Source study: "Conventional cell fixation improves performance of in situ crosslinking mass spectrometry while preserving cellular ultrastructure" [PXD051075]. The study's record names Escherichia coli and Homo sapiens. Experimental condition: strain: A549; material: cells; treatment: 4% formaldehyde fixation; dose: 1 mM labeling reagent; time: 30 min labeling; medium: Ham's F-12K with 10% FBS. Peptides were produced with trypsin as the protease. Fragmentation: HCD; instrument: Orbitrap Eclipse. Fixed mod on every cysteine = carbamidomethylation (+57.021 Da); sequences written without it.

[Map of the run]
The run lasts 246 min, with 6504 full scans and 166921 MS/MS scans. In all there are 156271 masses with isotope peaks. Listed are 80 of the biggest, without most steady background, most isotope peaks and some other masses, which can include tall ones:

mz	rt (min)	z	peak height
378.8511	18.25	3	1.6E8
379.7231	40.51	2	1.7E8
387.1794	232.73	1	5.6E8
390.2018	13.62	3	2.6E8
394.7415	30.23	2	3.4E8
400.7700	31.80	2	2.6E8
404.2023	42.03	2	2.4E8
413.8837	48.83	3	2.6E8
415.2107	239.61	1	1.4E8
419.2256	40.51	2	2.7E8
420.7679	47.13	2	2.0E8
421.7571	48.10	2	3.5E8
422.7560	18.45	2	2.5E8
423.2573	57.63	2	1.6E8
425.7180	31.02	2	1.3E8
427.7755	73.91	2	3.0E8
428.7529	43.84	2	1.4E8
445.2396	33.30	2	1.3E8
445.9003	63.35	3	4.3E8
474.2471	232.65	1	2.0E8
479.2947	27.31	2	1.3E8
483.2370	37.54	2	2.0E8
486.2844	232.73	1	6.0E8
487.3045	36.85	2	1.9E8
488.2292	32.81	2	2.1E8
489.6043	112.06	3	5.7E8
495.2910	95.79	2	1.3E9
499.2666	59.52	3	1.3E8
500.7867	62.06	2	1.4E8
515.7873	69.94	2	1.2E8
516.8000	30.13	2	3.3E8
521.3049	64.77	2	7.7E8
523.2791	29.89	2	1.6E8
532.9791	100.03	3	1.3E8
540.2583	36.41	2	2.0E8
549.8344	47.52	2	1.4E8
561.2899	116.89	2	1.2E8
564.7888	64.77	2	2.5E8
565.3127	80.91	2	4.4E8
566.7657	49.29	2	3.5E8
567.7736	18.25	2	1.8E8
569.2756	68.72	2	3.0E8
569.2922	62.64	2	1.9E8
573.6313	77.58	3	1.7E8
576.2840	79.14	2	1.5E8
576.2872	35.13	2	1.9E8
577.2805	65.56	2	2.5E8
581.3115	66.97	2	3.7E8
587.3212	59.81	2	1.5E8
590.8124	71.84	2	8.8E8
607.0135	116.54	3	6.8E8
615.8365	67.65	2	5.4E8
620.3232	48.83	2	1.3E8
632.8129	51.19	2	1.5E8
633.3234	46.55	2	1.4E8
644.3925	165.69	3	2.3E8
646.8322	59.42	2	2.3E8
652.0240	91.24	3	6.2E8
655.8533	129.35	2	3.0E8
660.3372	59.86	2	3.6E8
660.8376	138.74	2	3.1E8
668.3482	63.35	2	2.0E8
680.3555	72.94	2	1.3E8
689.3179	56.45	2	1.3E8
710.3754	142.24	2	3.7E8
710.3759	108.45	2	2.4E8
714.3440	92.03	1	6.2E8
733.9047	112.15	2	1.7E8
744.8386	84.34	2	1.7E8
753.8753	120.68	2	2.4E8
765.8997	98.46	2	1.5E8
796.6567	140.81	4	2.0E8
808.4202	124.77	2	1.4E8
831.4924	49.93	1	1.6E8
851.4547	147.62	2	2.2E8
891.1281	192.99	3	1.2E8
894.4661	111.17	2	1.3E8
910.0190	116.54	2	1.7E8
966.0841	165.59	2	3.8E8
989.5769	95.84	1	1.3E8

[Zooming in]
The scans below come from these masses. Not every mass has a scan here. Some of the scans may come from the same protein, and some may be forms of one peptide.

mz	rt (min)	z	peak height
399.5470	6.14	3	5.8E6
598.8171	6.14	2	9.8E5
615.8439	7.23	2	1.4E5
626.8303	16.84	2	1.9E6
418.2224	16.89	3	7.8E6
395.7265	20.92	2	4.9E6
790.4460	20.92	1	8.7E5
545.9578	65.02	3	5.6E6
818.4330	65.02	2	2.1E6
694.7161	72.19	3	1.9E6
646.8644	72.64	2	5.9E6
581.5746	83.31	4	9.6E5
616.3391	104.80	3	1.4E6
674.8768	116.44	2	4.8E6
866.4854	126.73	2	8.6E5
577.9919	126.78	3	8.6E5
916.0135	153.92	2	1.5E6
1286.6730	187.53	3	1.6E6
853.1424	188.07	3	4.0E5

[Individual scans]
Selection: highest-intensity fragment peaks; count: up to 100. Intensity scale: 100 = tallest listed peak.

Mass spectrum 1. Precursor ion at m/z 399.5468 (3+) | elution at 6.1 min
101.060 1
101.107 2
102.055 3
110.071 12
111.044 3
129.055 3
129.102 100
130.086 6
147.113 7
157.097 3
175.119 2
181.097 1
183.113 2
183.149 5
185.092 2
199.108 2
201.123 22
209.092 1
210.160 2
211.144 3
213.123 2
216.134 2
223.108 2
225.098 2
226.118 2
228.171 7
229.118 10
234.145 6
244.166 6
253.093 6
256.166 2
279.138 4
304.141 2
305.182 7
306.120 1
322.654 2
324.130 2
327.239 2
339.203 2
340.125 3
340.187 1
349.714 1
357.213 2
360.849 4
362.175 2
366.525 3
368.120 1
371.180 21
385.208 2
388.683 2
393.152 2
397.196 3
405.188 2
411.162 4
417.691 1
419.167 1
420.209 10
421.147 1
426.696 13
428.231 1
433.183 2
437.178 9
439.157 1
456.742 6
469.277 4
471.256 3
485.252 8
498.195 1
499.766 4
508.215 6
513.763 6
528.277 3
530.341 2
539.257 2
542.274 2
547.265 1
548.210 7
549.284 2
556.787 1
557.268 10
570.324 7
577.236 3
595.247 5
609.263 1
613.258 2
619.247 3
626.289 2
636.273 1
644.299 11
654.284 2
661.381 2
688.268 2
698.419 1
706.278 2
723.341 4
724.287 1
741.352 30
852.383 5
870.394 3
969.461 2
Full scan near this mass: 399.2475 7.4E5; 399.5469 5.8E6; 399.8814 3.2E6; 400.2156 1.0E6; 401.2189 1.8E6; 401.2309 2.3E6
Hits:
1. VKVEPSHDASK	99%
Labelled peaks: 147.113 y1, 234.145 y2, 305.182 y3, 420.209 y4, 557.268 y5, 279.138 y5 2+, 644.299 y6, 322.654 y6 2+, 741.352 y7, 371.180 y7 2+, 870.394 y8, 969.461 y9, 549.284 y10 2+, 366.525 y10 3+, 228.171 b2, 327.239 b3, 129.102 y1-H2O, 130.086 y1-NH3, 216.134 y2-H2O, 539.257 y5-H2O, 626.289 y6-H2O, 723.341 y7-H2O, 362.175 y7-H2O 2+, 852.383 y8-H2O, 426.696 y8-H2O 2+, 210.160 b2-H2O, 211.144 b2-NH3, 324.130 internal HDA, 339.203 internal KVE-H2O, 340.125 internal SHD, 357.213 internal KVE, 411.162 internal SHDA, 437.178 internal PSHD, 508.215 internal PSHDA, 595.247 internal PSHDAS, 101.107 imm K, 102.055 imm E, 110.071 imm H

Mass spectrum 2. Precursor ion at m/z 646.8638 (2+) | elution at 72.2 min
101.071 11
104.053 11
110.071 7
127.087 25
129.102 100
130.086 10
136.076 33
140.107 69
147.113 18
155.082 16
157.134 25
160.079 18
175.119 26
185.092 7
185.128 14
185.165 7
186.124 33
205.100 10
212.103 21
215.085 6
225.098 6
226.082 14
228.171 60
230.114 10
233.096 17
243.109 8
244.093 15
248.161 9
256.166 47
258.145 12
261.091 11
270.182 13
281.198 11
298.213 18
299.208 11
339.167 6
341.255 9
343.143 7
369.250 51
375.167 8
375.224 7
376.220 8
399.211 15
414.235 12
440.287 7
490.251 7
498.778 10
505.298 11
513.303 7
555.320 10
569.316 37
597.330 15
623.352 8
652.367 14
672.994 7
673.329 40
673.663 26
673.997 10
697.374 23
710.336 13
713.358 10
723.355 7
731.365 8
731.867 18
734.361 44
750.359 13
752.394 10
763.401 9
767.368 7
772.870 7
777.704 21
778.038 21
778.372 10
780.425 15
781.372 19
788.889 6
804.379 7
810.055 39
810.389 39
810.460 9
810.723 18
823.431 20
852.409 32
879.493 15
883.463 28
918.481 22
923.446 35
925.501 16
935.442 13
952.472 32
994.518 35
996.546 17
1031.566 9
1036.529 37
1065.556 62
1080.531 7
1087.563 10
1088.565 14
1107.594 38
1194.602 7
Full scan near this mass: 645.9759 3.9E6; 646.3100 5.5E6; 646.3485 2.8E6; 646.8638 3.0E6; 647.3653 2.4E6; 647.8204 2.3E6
Hits:
1. GKLDVQFSGLTK	90%
Labelled peaks: 147.113 y1, 248.161 y2, 505.298 y5, 652.367 y6, 780.425 y7, 879.493 y8, 994.518 y9, 1107.594 y10, 186.124 b2, 299.208 b3, 414.235 b4, 513.303 b5, 129.102 y1-H2O, 130.086 y1-NH3, 763.401 y7-NH3, 281.198 b3-H2O, 623.352 b6-H2O, 101.071 imm Q
Probably co-isolated: MTQNPNYYNLQGISHR, charge 3, m/z 645.98; its peaks: 175.119 y1, 233.096 b2, 399.211 y3, 569.316 y5, 697.374 y6, 810.460 y7, 1087.563 y9

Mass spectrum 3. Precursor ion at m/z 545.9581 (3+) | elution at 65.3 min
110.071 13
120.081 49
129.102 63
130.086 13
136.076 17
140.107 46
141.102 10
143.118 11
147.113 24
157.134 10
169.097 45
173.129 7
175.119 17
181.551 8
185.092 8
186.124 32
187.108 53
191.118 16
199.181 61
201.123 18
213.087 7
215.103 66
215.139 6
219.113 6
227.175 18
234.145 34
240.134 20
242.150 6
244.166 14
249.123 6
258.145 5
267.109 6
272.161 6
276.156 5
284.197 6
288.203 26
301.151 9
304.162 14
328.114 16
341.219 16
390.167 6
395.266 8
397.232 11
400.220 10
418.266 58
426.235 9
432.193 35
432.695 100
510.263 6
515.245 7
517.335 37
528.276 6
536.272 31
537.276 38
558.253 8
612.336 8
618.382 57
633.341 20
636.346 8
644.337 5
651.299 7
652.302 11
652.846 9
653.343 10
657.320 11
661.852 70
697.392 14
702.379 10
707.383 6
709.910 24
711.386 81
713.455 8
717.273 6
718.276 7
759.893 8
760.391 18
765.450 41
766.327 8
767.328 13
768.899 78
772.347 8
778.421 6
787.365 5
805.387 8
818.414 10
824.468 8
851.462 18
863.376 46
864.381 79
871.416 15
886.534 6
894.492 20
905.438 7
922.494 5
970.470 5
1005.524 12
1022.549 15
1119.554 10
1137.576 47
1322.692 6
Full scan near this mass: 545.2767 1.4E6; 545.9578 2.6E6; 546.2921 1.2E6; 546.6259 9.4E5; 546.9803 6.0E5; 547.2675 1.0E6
Hits:
1. VDVGKDQEFTVK(+56.03)SK	90%
Labelled peaks: 147.113 y1, 234.145 y2, 418.266 y3, 517.335 y4, 618.382 y5, 765.450 y6, 894.492 y7, 1022.549 y8, 1137.576 y9, 633.341 y10 2+, 1322.692 y11, 661.852 y11 2+, 711.386 y12 2+, 768.899 y13 2+, 215.103 b2, 871.416 b8, 129.102 y1-H2O, 130.086 y1-NH3, 201.123 y3-NH3 2+, 1005.524 y8-NH3, 652.846 y11-H2O 2+, 653.343 y11-NH3 2+, 702.379 y12-H2O 2+, 759.893 y13-H2O 2+, 760.391 y13-NH3 2+, 187.108 a2, 186.124 internal GK, 244.166 internal K(+56.03)S-CO, 249.123 internal FT, 272.161 internal K(+56.03)S, 284.197 internal VK(+56.03), 301.151 internal GKD, 400.220 internal DVGK, 120.081 imm F

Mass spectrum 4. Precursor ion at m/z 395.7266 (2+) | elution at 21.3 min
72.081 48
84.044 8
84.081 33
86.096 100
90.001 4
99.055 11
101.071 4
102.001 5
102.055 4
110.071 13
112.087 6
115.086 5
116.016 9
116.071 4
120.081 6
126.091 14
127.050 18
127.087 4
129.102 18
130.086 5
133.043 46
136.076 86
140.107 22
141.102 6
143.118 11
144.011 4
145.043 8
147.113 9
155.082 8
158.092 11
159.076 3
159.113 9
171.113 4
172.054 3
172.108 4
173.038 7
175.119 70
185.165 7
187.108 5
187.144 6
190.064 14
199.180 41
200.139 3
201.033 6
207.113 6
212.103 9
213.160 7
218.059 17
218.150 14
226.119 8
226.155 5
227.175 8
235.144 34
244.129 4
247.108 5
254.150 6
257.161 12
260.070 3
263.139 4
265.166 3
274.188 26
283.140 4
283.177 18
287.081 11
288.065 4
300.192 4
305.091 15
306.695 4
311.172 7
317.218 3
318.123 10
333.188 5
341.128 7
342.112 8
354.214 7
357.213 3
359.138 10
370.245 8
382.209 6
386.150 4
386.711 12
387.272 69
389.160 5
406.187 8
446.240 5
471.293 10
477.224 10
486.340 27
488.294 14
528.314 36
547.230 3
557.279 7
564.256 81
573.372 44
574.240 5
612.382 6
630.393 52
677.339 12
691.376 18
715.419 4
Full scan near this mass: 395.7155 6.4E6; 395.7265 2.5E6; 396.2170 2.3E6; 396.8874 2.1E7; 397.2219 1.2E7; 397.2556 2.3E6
Hits:
1. VYGPGVAK	99%
Labelled peaks: 147.113 y1, 218.150 y2, 317.218 y3, 471.293 y5, 528.314 y6, 691.376 y7, 263.139 b2, 129.102 y1-H2O, 130.086 y1-NH3, 200.139 y2-H2O, 300.192 y3-NH3, 357.213 y4-NH3, 235.144 a2, 72.081 imm V, 84.081 imm K-NH3, 136.076 imm Y
Probably co-isolated: CGSVLVR, charge 2, m/z 395.72; its peaks: 175.119 y1, 218.059 b2, 274.188 y2, 305.091 b3, 387.272 y3, 486.340 y4, 573.372 y5, 630.393 y6

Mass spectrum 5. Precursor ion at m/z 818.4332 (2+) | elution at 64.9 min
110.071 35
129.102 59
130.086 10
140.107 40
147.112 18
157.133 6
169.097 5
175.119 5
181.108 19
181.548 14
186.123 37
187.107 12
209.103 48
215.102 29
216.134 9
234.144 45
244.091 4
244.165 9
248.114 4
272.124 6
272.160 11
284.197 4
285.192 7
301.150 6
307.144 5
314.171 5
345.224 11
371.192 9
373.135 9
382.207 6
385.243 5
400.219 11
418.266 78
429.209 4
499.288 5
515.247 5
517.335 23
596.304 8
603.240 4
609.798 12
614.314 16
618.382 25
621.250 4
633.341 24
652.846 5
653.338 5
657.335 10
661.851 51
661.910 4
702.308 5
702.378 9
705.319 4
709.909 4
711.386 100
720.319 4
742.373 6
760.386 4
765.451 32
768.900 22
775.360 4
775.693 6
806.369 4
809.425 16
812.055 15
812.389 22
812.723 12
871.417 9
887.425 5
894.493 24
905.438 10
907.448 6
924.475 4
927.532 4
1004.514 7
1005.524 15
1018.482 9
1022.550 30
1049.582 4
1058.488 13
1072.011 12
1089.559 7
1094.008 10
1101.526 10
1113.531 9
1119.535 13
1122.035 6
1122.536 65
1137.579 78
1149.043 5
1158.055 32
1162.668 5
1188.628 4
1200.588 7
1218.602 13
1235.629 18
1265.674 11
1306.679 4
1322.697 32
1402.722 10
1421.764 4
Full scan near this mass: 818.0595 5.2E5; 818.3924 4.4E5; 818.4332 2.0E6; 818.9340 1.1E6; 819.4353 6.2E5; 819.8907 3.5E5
The same neutral mass as scan 3, at another charge and at about the same time. The peaks in common include scan 3's y7, y8, y9, y10 2+, y11, y11 2+, y12 2+ and y13 2+.
Hits:
1. VDVGKDQEFTVK(+56.03)SK	90%
Labelled peaks: 147.112 y1, 234.144 y2, 418.266 y3, 517.335 y4, 618.382 y5, 765.451 y6, 894.493 y7, 1022.550 y8, 1137.579 y9, 1265.674 y10, 633.341 y10 2+, 1322.697 y11, 661.851 y11 2+, 1421.764 y12, 711.386 y12 2+, 768.900 y13 2+, 215.102 b2, 314.171 b3, 371.192 b4, 499.288 b5, 614.314 b6, 742.373 b7, 871.417 b8, 1018.482 b9, 1119.535 b10, 1218.602 b11, 609.798 b11 2+, 1402.722 b12, 129.102 y1-H2O, 130.086 y1-NH3, 216.134 y2-H2O, 1005.524 y8-NH3, 652.846 y11-H2O 2+, 653.338 y11-NH3 2+, 702.378 y12-H2O 2+, 760.386 y13-NH3 2+, 596.304 b6-H2O, 1101.526 b10-H2O, 1200.588 b11-H2O, 187.107 a2, 809.425 p-H2O 2+, 186.123 internal GK, 244.091 internal DQ, 244.165 internal K(+56.03)S-CO, 272.124 internal DVG, 272.160 internal K(+56.03)S, 284.197 internal VK(+56.03), 285.192 internal VGK, 301.150 internal GKD, 373.135 internal DQE, 385.243 internal TVK(+56.03), 400.219 internal DVGK, 429.209 internal GKDQ

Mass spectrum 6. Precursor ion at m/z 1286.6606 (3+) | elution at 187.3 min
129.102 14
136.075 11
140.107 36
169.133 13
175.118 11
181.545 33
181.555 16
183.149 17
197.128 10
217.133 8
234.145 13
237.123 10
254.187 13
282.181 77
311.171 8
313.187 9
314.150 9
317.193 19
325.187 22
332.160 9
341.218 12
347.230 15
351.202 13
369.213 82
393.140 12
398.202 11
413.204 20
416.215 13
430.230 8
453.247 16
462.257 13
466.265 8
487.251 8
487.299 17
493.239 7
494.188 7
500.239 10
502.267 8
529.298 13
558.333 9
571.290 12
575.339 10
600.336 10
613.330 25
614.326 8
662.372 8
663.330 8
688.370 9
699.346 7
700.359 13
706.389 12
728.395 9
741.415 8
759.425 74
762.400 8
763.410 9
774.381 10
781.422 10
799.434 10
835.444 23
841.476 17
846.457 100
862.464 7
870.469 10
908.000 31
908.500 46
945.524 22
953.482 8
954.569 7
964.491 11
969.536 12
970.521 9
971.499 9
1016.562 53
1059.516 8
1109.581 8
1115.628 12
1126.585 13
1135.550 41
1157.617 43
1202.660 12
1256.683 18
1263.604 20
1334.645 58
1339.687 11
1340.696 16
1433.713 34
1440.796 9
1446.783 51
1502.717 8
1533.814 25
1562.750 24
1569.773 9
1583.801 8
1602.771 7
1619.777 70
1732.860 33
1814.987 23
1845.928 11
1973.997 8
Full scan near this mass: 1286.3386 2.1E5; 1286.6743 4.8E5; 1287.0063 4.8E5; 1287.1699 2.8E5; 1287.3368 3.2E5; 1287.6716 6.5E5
Hits:
1. YTPVQQGPVGVN(+0.98)VTYGGDPIPK(+56.03)SPFSVAVSPSLDLSK	35%
Labelled peaks: 234.145 y2, 347.230 y3, 462.257 y4, 575.339 y5, 662.372 y6, 759.425 y7, 846.457 y8, 945.524 y9, 1016.562 y10, 1115.628 y11, 1202.660 y12, 1446.783 y14, 1533.814 y15, 1814.987 y17, 908.000 y17 2+, 774.381 b7, 1126.585 b11, 1340.696 b13, 129.102 y1-H2O, 741.415 y7-H2O, 571.290 b5-H2O, 699.346 b6-H2O, 953.482 b9-NH3, 237.123 a2, 311.171 internal GPVG, 314.150 internal SPF-H2O, 325.187 internal PVQ, 332.160 internal SPF, 351.202 internal PK(+56.03)S-H2O, 369.213 internal PK(+56.03)S, 393.140 internal YGGD, 413.204 internal PSLD, 453.247 internal PVQQ, 466.265 internal PK(+56.03)SP, 502.267 internal PFSVA, 613.330 internal PK(+56.03)SPF, 136.075 imm Y, 908.500 y17 2+ 13C

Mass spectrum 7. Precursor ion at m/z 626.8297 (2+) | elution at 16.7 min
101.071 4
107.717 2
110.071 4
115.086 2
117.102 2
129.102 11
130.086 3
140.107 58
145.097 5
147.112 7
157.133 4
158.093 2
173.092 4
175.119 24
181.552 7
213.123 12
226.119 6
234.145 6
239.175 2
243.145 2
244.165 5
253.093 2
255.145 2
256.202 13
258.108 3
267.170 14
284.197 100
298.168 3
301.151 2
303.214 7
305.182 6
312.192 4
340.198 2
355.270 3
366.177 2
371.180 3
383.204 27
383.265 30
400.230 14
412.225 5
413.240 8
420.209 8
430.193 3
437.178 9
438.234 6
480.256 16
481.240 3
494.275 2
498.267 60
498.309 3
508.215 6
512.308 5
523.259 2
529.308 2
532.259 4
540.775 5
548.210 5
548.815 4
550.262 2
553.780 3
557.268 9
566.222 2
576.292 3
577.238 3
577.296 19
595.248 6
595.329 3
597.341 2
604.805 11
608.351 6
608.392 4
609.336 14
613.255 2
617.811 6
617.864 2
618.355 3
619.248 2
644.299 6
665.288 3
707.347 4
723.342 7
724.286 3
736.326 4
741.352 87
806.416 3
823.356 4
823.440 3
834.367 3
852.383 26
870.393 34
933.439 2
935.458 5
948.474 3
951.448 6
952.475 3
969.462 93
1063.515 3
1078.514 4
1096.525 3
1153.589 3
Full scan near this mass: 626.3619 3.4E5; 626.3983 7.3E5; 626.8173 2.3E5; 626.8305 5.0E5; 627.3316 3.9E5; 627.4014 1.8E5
Relative to scan 1, this peptide measures about 56.03 Da heavier. Recurring here: scan 1's y3, y4, y5, y6, y7, y7 2+, y8 and y9. Shifted by that mass, divided by the ion's charge: that scan's b2 to 284.197, b3 to 383.265, y10 2+ to 577.296.
Hits:
1. VK(+56.03)VEPSHDASK	90%
Labelled peaks: 147.112 y1, 234.145 y2, 305.182 y3, 420.209 y4, 557.268 y5, 644.299 y6, 741.352 y7, 371.180 y7 2+, 870.393 y8, 969.462 y9, 1153.589 y10, 577.296 y10 2+, 284.197 b2, 383.265 b3, 512.308 b4, 948.474 b8, 553.780 b10 2+, 129.102 y1-H2O, 130.086 y1-NH3, 723.342 y7-H2O, 852.383 y8-H2O, 951.448 y9-H2O, 267.170 b2-NH3, 256.202 a2, 355.270 a3, 253.093 internal HD, 413.240 internal K(+56.03)VE, 437.178 internal PSHD, 508.215 internal PSHDA, 595.248 internal PSHDAS, 110.071 imm H

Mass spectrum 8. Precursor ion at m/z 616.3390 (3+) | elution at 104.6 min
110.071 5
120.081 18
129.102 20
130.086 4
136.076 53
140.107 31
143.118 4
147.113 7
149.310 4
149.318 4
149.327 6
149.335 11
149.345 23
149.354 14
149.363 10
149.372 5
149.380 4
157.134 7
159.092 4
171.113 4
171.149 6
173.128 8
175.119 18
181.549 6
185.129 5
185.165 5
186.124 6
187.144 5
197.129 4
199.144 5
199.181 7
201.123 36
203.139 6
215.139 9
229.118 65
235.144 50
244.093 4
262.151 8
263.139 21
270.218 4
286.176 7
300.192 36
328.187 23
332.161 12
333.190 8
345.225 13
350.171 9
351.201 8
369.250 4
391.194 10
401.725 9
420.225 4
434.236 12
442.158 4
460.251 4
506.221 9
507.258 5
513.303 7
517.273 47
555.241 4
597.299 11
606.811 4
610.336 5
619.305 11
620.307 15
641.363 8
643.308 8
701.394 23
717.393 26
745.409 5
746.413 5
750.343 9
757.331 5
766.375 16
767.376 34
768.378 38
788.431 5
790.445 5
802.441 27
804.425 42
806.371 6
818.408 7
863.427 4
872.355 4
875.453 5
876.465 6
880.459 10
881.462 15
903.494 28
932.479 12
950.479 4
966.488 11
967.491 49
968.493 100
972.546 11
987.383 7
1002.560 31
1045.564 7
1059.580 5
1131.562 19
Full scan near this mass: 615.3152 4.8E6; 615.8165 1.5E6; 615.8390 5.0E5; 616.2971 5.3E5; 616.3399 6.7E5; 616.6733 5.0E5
Against scan 2, the neutral mass is about 554.28 Da heavier. Recurring here: scan 2's b2 and b5. Moved by the same mass: that scan's y1 to 701.394 (y6 here), y2 to 802.441 (y7 here), y5 to 1059.580 (y10 here).
Hits:
1. GKLDVQFSGLTK(+56.03)GDAVR	90%
Labelled peaks: 175.119 y1, 345.225 y3, 460.251 y4, 517.273 y5, 701.394 y6, 351.201 y6 2+, 802.441 y7, 401.725 y7 2+, 972.546 y9, 1059.580 y10, 717.393 y13 2+, 186.124 b2, 513.303 b5, 641.363 b6, 788.431 b7, 932.479 b9, 1045.564 b10, 610.336 p-H2O 3+, 120.081 imm F

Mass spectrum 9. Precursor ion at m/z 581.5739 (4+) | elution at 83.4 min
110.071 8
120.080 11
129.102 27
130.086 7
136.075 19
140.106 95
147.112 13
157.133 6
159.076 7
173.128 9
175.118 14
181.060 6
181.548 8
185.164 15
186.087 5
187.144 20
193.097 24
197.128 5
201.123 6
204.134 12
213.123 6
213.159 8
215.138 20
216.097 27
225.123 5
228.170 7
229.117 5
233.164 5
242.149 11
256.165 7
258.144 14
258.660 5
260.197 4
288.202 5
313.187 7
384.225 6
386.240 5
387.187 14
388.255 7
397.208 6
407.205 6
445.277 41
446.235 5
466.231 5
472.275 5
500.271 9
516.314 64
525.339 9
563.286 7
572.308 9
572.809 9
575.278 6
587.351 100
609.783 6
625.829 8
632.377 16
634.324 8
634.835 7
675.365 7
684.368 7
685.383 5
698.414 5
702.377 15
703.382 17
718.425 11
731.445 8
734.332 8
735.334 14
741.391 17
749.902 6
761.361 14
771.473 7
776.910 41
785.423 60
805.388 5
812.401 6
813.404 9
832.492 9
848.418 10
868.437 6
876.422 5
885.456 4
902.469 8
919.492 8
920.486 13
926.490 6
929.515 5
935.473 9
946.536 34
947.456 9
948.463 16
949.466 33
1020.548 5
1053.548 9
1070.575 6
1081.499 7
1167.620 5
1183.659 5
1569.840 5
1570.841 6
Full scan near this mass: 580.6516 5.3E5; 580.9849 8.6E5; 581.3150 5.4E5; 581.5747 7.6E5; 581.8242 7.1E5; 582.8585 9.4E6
Hits:
1. TGVELGKPTHFTVNAK(+56.03)AAGK(+56.03)GK	90%
Labelled peaks: 147.112 y1, 204.134 y2, 388.255 y3, 445.277 y4, 516.314 y5, 258.660 y5 2+, 587.351 y6, 771.473 y7, 386.240 y7 2+, 159.076 b2, 258.144 b3, 387.187 b4, 500.271 b5, 685.383 b7, 1020.548 b10, 1167.620 b11, 634.835 b12 2+, 684.368 b13 2+, 741.391 b14 2+, 776.910 b15 2+, 129.102 y1-H2O, 130.086 y1-NH3, 625.829 b12-H2O 2+, 675.365 b13-H2O 2+, 472.275 a5, 313.187 internal AGK(+56.03), 384.225 internal GKPT, 110.071 imm H, 120.080 imm F

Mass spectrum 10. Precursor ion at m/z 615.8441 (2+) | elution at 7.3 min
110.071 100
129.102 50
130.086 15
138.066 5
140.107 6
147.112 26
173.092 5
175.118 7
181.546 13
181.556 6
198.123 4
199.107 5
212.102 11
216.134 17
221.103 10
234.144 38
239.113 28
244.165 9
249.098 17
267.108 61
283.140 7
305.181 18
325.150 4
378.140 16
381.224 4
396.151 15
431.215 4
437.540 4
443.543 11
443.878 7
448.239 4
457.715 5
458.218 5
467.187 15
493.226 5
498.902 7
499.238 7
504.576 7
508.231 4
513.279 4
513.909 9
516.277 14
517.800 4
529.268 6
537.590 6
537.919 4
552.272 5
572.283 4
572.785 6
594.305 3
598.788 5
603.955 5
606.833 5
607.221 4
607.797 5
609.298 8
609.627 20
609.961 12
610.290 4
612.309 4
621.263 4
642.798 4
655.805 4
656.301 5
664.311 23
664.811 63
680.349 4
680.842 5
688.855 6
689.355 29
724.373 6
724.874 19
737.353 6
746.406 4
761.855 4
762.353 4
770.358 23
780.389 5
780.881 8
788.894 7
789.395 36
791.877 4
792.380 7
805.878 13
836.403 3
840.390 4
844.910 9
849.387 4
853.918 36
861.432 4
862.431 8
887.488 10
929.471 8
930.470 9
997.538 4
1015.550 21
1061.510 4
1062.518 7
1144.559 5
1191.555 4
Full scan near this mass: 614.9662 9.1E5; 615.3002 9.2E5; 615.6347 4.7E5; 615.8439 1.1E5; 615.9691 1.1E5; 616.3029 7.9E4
Hits:
1. SKGAGGQGK(+56.03)VASK	40%
Labelled peaks: 147.112 y1, 234.144 y2, 305.181 y3, 887.488 y9, 1015.550 y11, 216.134 b2, 997.538 b11, 129.102 y1-H2O, 130.086 y1-NH3, 198.123 b2-H2O, 199.107 b2-NH3, 606.833 p-H2O 2+

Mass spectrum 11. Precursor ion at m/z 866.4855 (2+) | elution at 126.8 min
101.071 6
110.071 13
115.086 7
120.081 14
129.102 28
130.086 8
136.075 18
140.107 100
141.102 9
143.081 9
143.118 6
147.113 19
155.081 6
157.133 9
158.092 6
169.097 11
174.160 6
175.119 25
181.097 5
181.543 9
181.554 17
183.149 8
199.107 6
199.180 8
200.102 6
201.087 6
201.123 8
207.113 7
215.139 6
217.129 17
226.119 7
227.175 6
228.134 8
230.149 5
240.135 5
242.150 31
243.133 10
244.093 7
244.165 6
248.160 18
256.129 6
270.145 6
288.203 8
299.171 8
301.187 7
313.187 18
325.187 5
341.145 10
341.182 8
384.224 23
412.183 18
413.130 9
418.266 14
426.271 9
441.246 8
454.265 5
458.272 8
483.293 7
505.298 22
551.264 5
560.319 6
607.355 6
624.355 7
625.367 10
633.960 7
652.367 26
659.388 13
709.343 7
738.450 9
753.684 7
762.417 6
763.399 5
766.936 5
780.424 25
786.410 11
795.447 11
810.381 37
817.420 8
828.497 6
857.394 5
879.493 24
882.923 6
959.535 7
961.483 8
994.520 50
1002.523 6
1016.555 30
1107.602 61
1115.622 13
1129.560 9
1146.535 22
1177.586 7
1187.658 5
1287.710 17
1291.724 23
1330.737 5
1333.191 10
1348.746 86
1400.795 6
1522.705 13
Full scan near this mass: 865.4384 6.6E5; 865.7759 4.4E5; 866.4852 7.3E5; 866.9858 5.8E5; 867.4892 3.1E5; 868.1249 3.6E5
Compared with scan 2, the neutral mass is about 439.24 Da heavier. The peaks in common include that scan's y1, y2, y5, y6, y7, y8, y9 and y10. Shifted by that mass: scan 2's b2 to 625.367 (b6 here), b3 to 738.450 (b7 here).
Hits:
1. AAGK(+56.03)GK(+56.03)LDVQFSGLTK	90%
Labelled peaks: 147.113 y1, 248.160 y2, 418.266 y4, 505.298 y5, 652.367 y6, 780.424 y7, 879.493 y8, 994.520 y9, 1107.602 y10, 1291.724 y11, 1348.746 y12, 766.936 y13 2+, 795.447 y14 2+, 143.081 b2, 200.102 b3, 384.224 b4, 441.246 b5, 625.367 b6, 738.450 b7, 129.102 y1-H2O, 130.086 y1-NH3, 230.149 y2-H2O, 762.417 y7-H2O, 763.399 y7-NH3, 1330.737 y12-H2O, 607.355 b6-H2O, 115.086 a2, 299.171 internal GK(+56.03)G, 313.187 internal AGK(+56.03), 426.271 internal K(+56.03)GK(+56.03), 483.293 internal GK(+56.03)GK(+56.03), 101.071 imm Q, 120.081 imm F

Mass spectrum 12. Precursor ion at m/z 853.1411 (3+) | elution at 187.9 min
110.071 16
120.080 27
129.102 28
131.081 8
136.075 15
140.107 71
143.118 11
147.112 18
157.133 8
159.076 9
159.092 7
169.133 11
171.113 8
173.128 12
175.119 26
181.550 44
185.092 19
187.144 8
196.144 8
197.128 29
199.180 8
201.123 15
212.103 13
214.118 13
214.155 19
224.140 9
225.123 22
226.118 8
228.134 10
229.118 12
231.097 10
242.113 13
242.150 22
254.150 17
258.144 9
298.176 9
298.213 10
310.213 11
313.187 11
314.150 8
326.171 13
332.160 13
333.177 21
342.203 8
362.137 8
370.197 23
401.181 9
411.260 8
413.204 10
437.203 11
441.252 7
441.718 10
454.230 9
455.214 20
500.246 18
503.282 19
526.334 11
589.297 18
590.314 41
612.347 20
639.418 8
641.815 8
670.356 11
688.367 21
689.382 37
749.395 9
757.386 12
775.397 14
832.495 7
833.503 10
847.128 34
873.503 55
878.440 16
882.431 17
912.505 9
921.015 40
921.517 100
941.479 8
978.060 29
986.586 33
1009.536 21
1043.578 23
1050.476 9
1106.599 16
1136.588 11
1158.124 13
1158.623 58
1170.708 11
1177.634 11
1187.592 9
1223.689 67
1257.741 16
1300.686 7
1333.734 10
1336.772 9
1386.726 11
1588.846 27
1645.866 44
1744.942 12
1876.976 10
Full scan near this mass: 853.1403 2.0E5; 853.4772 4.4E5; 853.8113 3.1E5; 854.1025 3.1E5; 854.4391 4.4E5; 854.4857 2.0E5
Hits:
1. SPFSVAVSPSLDLSK(+56.03)IK(+56.03)VSGLGEK	90%
Labelled peaks: 147.112 y1, 333.177 y3, 503.282 y5, 590.314 y6, 689.382 y7, 873.503 y8, 986.586 y9, 1170.708 y10, 1257.741 y11, 185.092 b2, 332.160 b3, 589.297 b6, 688.367 b7, 775.397 b8, 1187.592 b12, 1300.686 b13, 129.102 y1-H2O, 258.144 y2-H2O, 314.150 b3-H2O, 401.181 b4-H2O, 500.246 b5-H2O, 670.356 b7-H2O, 757.386 b8-H2O, 941.479 b10-H2O, 228.134 internal GLG, 298.176 internal PSL, 342.203 internal LDL, 413.204 internal PSLD, 120.080 imm F

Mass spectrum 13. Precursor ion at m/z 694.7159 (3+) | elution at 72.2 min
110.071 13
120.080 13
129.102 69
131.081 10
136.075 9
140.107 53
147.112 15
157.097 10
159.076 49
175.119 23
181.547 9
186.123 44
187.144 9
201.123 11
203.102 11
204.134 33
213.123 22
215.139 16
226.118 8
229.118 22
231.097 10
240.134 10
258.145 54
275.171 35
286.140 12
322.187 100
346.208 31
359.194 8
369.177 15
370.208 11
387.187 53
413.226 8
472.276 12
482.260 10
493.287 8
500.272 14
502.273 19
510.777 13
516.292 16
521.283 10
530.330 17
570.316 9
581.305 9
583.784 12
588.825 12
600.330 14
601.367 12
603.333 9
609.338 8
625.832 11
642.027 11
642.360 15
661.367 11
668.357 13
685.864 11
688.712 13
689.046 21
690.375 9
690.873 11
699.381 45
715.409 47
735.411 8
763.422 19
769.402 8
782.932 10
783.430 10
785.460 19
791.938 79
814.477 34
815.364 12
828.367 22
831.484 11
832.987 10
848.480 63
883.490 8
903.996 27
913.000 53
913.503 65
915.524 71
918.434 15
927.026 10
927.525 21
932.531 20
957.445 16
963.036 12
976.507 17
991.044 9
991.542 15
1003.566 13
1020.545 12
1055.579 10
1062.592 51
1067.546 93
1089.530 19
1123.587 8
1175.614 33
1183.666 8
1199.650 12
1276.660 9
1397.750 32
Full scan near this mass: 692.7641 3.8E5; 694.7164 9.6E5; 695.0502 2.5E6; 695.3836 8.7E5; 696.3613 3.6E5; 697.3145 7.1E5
Compared with scan 9, this peptide measures about 241.14 Da lighter. Recurring here: that scan's b2, b3, b4, b5, b10, y1 and y2. Shifted by that mass: that scan's y5 to 275.171 (y3 here), y6 to 346.208 (y4 here), y7 to 530.330 (y5 here).
Hits:
1. TGVELGKPTHFTVNAK(+56.03)AAGK	90%
Labelled peaks: 147.112 y1, 204.134 y2, 275.171 y3, 346.208 y4, 530.330 y5, 601.367 y6, 715.409 y7, 814.477 y8, 915.524 y9, 1062.592 y10, 1199.650 y11, 600.330 y11 2+, 1397.750 y13, 699.381 y13 2+, 763.422 y14 2+, 791.938 y15 2+, 848.480 y16 2+, 913.000 y17 2+, 642.027 y18 3+, 991.044 y19 2+, 159.076 b2, 258.145 b3, 387.187 b4, 500.272 b5, 883.490 b9, 1020.545 b10, 510.777 b10 2+, 129.102 y1-H2O, 186.123 y2-H2O, 690.375 y13-H2O 2+, 690.873 y13-NH3 2+, 782.932 y15-H2O 2+, 783.430 y15-NH3 2+, 903.996 y17-H2O 2+, 240.134 b3-H2O, 369.177 b4-H2O, 482.260 b5-H2O, 668.357 b7-NH3, 625.832 b12-H2O 2+, 131.081 a2, 359.194 a4, 472.276 a5, 688.712 p-H2O 3+, 689.046 p-NH3 3+, 157.097 internal GV, 201.123 internal TV, 229.118 internal VE, 286.140 internal GVE, 370.208 internal NAK(+56.03), 110.071 imm H, 120.080 imm F, 642.360 y18 3+ 13C, 913.503 y17 2+ 13C, 991.542 y19 2+ 13C

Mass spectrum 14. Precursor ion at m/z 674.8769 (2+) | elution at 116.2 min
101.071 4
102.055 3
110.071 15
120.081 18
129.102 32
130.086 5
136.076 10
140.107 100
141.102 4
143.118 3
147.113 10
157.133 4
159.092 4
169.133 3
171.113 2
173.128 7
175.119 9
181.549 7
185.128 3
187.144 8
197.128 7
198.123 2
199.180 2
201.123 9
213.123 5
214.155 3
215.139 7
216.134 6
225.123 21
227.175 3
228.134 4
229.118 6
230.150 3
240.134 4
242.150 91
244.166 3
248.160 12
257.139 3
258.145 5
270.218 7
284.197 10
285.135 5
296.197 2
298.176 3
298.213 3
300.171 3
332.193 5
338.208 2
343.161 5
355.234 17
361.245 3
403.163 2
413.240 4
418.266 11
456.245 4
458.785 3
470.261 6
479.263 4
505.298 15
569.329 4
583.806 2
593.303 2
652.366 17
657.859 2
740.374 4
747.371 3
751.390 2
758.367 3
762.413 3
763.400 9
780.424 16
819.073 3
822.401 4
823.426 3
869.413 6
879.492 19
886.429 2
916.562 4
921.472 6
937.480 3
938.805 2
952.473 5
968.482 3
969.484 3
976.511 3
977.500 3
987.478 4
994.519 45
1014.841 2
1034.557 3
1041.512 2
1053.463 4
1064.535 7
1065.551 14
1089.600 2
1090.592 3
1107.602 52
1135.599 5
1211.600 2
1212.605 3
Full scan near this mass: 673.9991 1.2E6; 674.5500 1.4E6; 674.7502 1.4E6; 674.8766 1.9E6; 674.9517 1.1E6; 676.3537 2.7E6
Relative to scan 2, this peptide measures about 56.03 Da heavier. Shared peaks include scan 2's y1, y2, y5, y6, y7, y8, y9 and y10. Moved by the same mass: that scan's b2 to 242.150, b3 to 355.234, b4 to 470.261, b5 to 569.329.
Hits:
1. GK(+56.03)LDVQFSGLTK	90%
Labelled peaks: 147.113 y1, 248.160 y2, 361.245 y3, 418.266 y4, 505.298 y5, 652.366 y6, 780.424 y7, 879.492 y8, 994.519 y9, 1107.602 y10, 242.150 b2, 355.234 b3, 470.261 b4, 569.329 b5, 129.102 y1-H2O, 130.086 y1-NH3, 230.150 y2-H2O, 762.413 y7-H2O, 763.400 y7-NH3, 976.511 y9-H2O, 977.500 y9-NH3, 1089.600 y10-H2O, 225.123 b2-NH3, 338.208 b3-NH3, 214.155 a2, 143.118 internal GL-CO, 171.113 internal GL, 187.144 internal LT-CO, 197.128 internal LT-H2O, 201.123 internal LD-CO, 215.139 internal LT, 228.134 internal VQ, 229.118 internal LD, 240.134 internal SGL-H2O, 258.145 internal SGL, 270.218 internal K(+56.03)L-CO, 298.213 internal K(+56.03)L, 343.161 internal DVQ, 413.240 internal K(+56.03)LD, 456.245 internal LDVQ, 101.071 imm Q, 120.081 imm F

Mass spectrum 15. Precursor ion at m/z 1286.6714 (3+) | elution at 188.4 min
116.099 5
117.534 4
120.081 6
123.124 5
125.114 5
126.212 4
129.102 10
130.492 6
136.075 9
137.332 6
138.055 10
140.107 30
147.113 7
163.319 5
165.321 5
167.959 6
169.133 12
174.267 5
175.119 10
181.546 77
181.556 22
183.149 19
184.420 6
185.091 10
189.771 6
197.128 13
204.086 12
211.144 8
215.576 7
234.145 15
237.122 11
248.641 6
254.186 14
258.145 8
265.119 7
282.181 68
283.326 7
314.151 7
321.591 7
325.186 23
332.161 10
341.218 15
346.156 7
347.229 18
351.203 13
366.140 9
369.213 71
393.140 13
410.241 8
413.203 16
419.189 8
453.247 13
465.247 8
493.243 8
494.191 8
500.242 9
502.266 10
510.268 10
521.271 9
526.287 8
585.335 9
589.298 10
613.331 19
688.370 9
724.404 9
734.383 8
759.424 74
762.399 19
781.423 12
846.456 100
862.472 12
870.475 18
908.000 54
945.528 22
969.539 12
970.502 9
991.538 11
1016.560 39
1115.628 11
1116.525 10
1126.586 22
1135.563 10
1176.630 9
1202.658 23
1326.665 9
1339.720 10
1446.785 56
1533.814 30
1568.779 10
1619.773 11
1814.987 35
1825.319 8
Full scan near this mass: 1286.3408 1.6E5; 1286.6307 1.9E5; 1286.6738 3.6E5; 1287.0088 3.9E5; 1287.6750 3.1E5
Hits:
1. YTPVQQGPVGVNVTYGGDPIPK(+56.03)SPFSVAVSPSLDLSK as its M+1 isotope	40%
Labelled peaks: 147.113 y1, 234.145 y2, 347.229 y3, 759.424 y7, 846.456 y8, 945.528 y9, 1016.560 y10, 1115.628 y11, 1202.658 y12, 1446.785 y14, 1533.814 y15, 1814.987 y17, 908.000 y17 2+, 265.119 b2, 589.298 b5, 970.502 b9, 1126.586 b11, 129.102 y1-H2O, 237.122 a2, 258.145 internal SVA, 314.151 internal SPF-H2O, 325.186 internal PVQ, 332.161 internal SPF, 351.203 internal PK(+56.03)S-H2O, 369.213 internal PK(+56.03)S, 393.140 internal YGGD, 413.203 internal PSLD, 419.189 internal SPFS, 453.247 internal PVQQ, 502.266 internal PFSVA, 510.268 internal PVQQG, 526.287 internal PSLDL, 613.331 internal PK(+56.03)SPF, 120.081 imm F, 136.075 imm Y

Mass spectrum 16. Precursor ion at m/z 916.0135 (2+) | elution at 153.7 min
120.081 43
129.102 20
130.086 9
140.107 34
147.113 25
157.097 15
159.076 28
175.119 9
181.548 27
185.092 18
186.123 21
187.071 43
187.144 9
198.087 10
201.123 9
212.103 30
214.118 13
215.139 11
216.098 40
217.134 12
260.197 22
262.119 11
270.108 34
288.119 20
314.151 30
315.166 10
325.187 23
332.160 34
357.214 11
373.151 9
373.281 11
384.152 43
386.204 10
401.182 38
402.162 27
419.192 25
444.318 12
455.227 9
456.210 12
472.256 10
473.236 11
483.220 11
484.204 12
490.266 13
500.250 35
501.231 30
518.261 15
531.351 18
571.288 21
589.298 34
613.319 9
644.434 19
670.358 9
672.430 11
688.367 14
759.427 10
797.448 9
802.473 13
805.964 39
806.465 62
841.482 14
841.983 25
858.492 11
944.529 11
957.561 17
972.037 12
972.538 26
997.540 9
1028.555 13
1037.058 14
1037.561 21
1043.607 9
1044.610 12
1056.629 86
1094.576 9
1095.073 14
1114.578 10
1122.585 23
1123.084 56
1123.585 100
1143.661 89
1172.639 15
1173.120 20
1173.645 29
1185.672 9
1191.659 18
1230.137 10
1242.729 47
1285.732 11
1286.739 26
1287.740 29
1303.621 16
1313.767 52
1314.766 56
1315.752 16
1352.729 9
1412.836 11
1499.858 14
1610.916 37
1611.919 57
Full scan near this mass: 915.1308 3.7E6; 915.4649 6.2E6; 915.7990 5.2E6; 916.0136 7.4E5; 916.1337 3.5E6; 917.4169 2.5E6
Relative to scan 12, the neutral mass is about 726.39 Da lighter. Recurring here: that scan's b2, b3, b6, b7 and y1. Moved by the same mass: that scan's y9 to 260.197 (y2 here), y10 to 444.318 (y3 here), y11 to 531.351 (y4 here).
Hits:
1. SPFSVAVSPSLDLSK(+56.03)IK	90%
Labelled peaks: 147.113 y1, 260.197 y2, 444.318 y3, 531.351 y4, 644.434 y5, 1056.629 y9, 1143.661 y10, 1242.729 y11, 1313.767 y12, 1412.836 y13, 1499.858 y14, 185.092 b2, 332.160 b3, 419.192 b4, 518.261 b5, 589.298 b6, 688.367 b7, 129.102 y1-H2O, 130.086 y1-NH3, 314.151 b3-H2O, 401.182 b4-H2O, 500.250 b5-H2O, 571.288 b6-H2O, 670.358 b7-H2O, 157.097 a2, 490.266 a5, 357.214 internal SVAV, 613.319 internal PSLDLS, 120.081 imm F, 1314.766 y12 13C

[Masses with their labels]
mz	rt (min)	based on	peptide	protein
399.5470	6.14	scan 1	VKVEPSHDASK	FLNA
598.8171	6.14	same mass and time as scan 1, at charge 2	VKVEPSHDASK	FLNA
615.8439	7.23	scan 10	SKGAGGQGK(+56.03)VASK (only a guess)	FLNA, if the peptide is right
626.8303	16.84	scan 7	VK(+56.03)VEPSHDASK	FLNA
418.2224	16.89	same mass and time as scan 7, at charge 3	VK(+56.03)VEPSHDASK	FLNA
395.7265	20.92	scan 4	VYGPGVAK	FLNA
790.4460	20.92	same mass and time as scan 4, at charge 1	VYGPGVAK	FLNA
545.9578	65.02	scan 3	VDVGKDQEFTVK(+56.03)SK	FLNA
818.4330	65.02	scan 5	VDVGKDQEFTVK(+56.03)SK	FLNA
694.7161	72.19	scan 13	TGVELGKPTHFTVNAK(+56.03)AAGK	FLNA
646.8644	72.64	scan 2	GKLDVQFSGLTK	FLNA
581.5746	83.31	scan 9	TGVELGKPTHFTVNAK(+56.03)AAGK(+56.03)GK	FLNA
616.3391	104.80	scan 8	GKLDVQFSGLTK(+56.03)GDAVR	FLNA
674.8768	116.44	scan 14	GK(+56.03)LDVQFSGLTK	FLNA
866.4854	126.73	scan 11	AAGK(+56.03)GK(+56.03)LDVQFSGLTK	FLNA
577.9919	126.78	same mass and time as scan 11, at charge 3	AAGK(+56.03)GK(+56.03)LDVQFSGLTK	FLNA
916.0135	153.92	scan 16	SPFSVAVSPSLDLSK(+56.03)IK	FLNA
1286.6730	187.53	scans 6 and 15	YTPVQQGPVGVNVTYGGDPIPK(+56.03)SPFSVAVSPSLDLSK as its M+1 isotope (only a guess)	FLNA, if the peptide is right
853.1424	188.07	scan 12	SPFSVAVSPSLDLSK(+56.03)IK(+56.03)VSGLGEK	FLNA

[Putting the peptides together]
- Scans 1, 2, 3, 4, 5, 7, 8, 9, 11, 12, 13, 14 and 16: 10 peptides of Filamin-A (FLNA, P21333). These scans cover residues 774-781, 864-874, 885-921 and 959-996 of its 2647 residues. Scans 6, 10 and 15 may belong here too.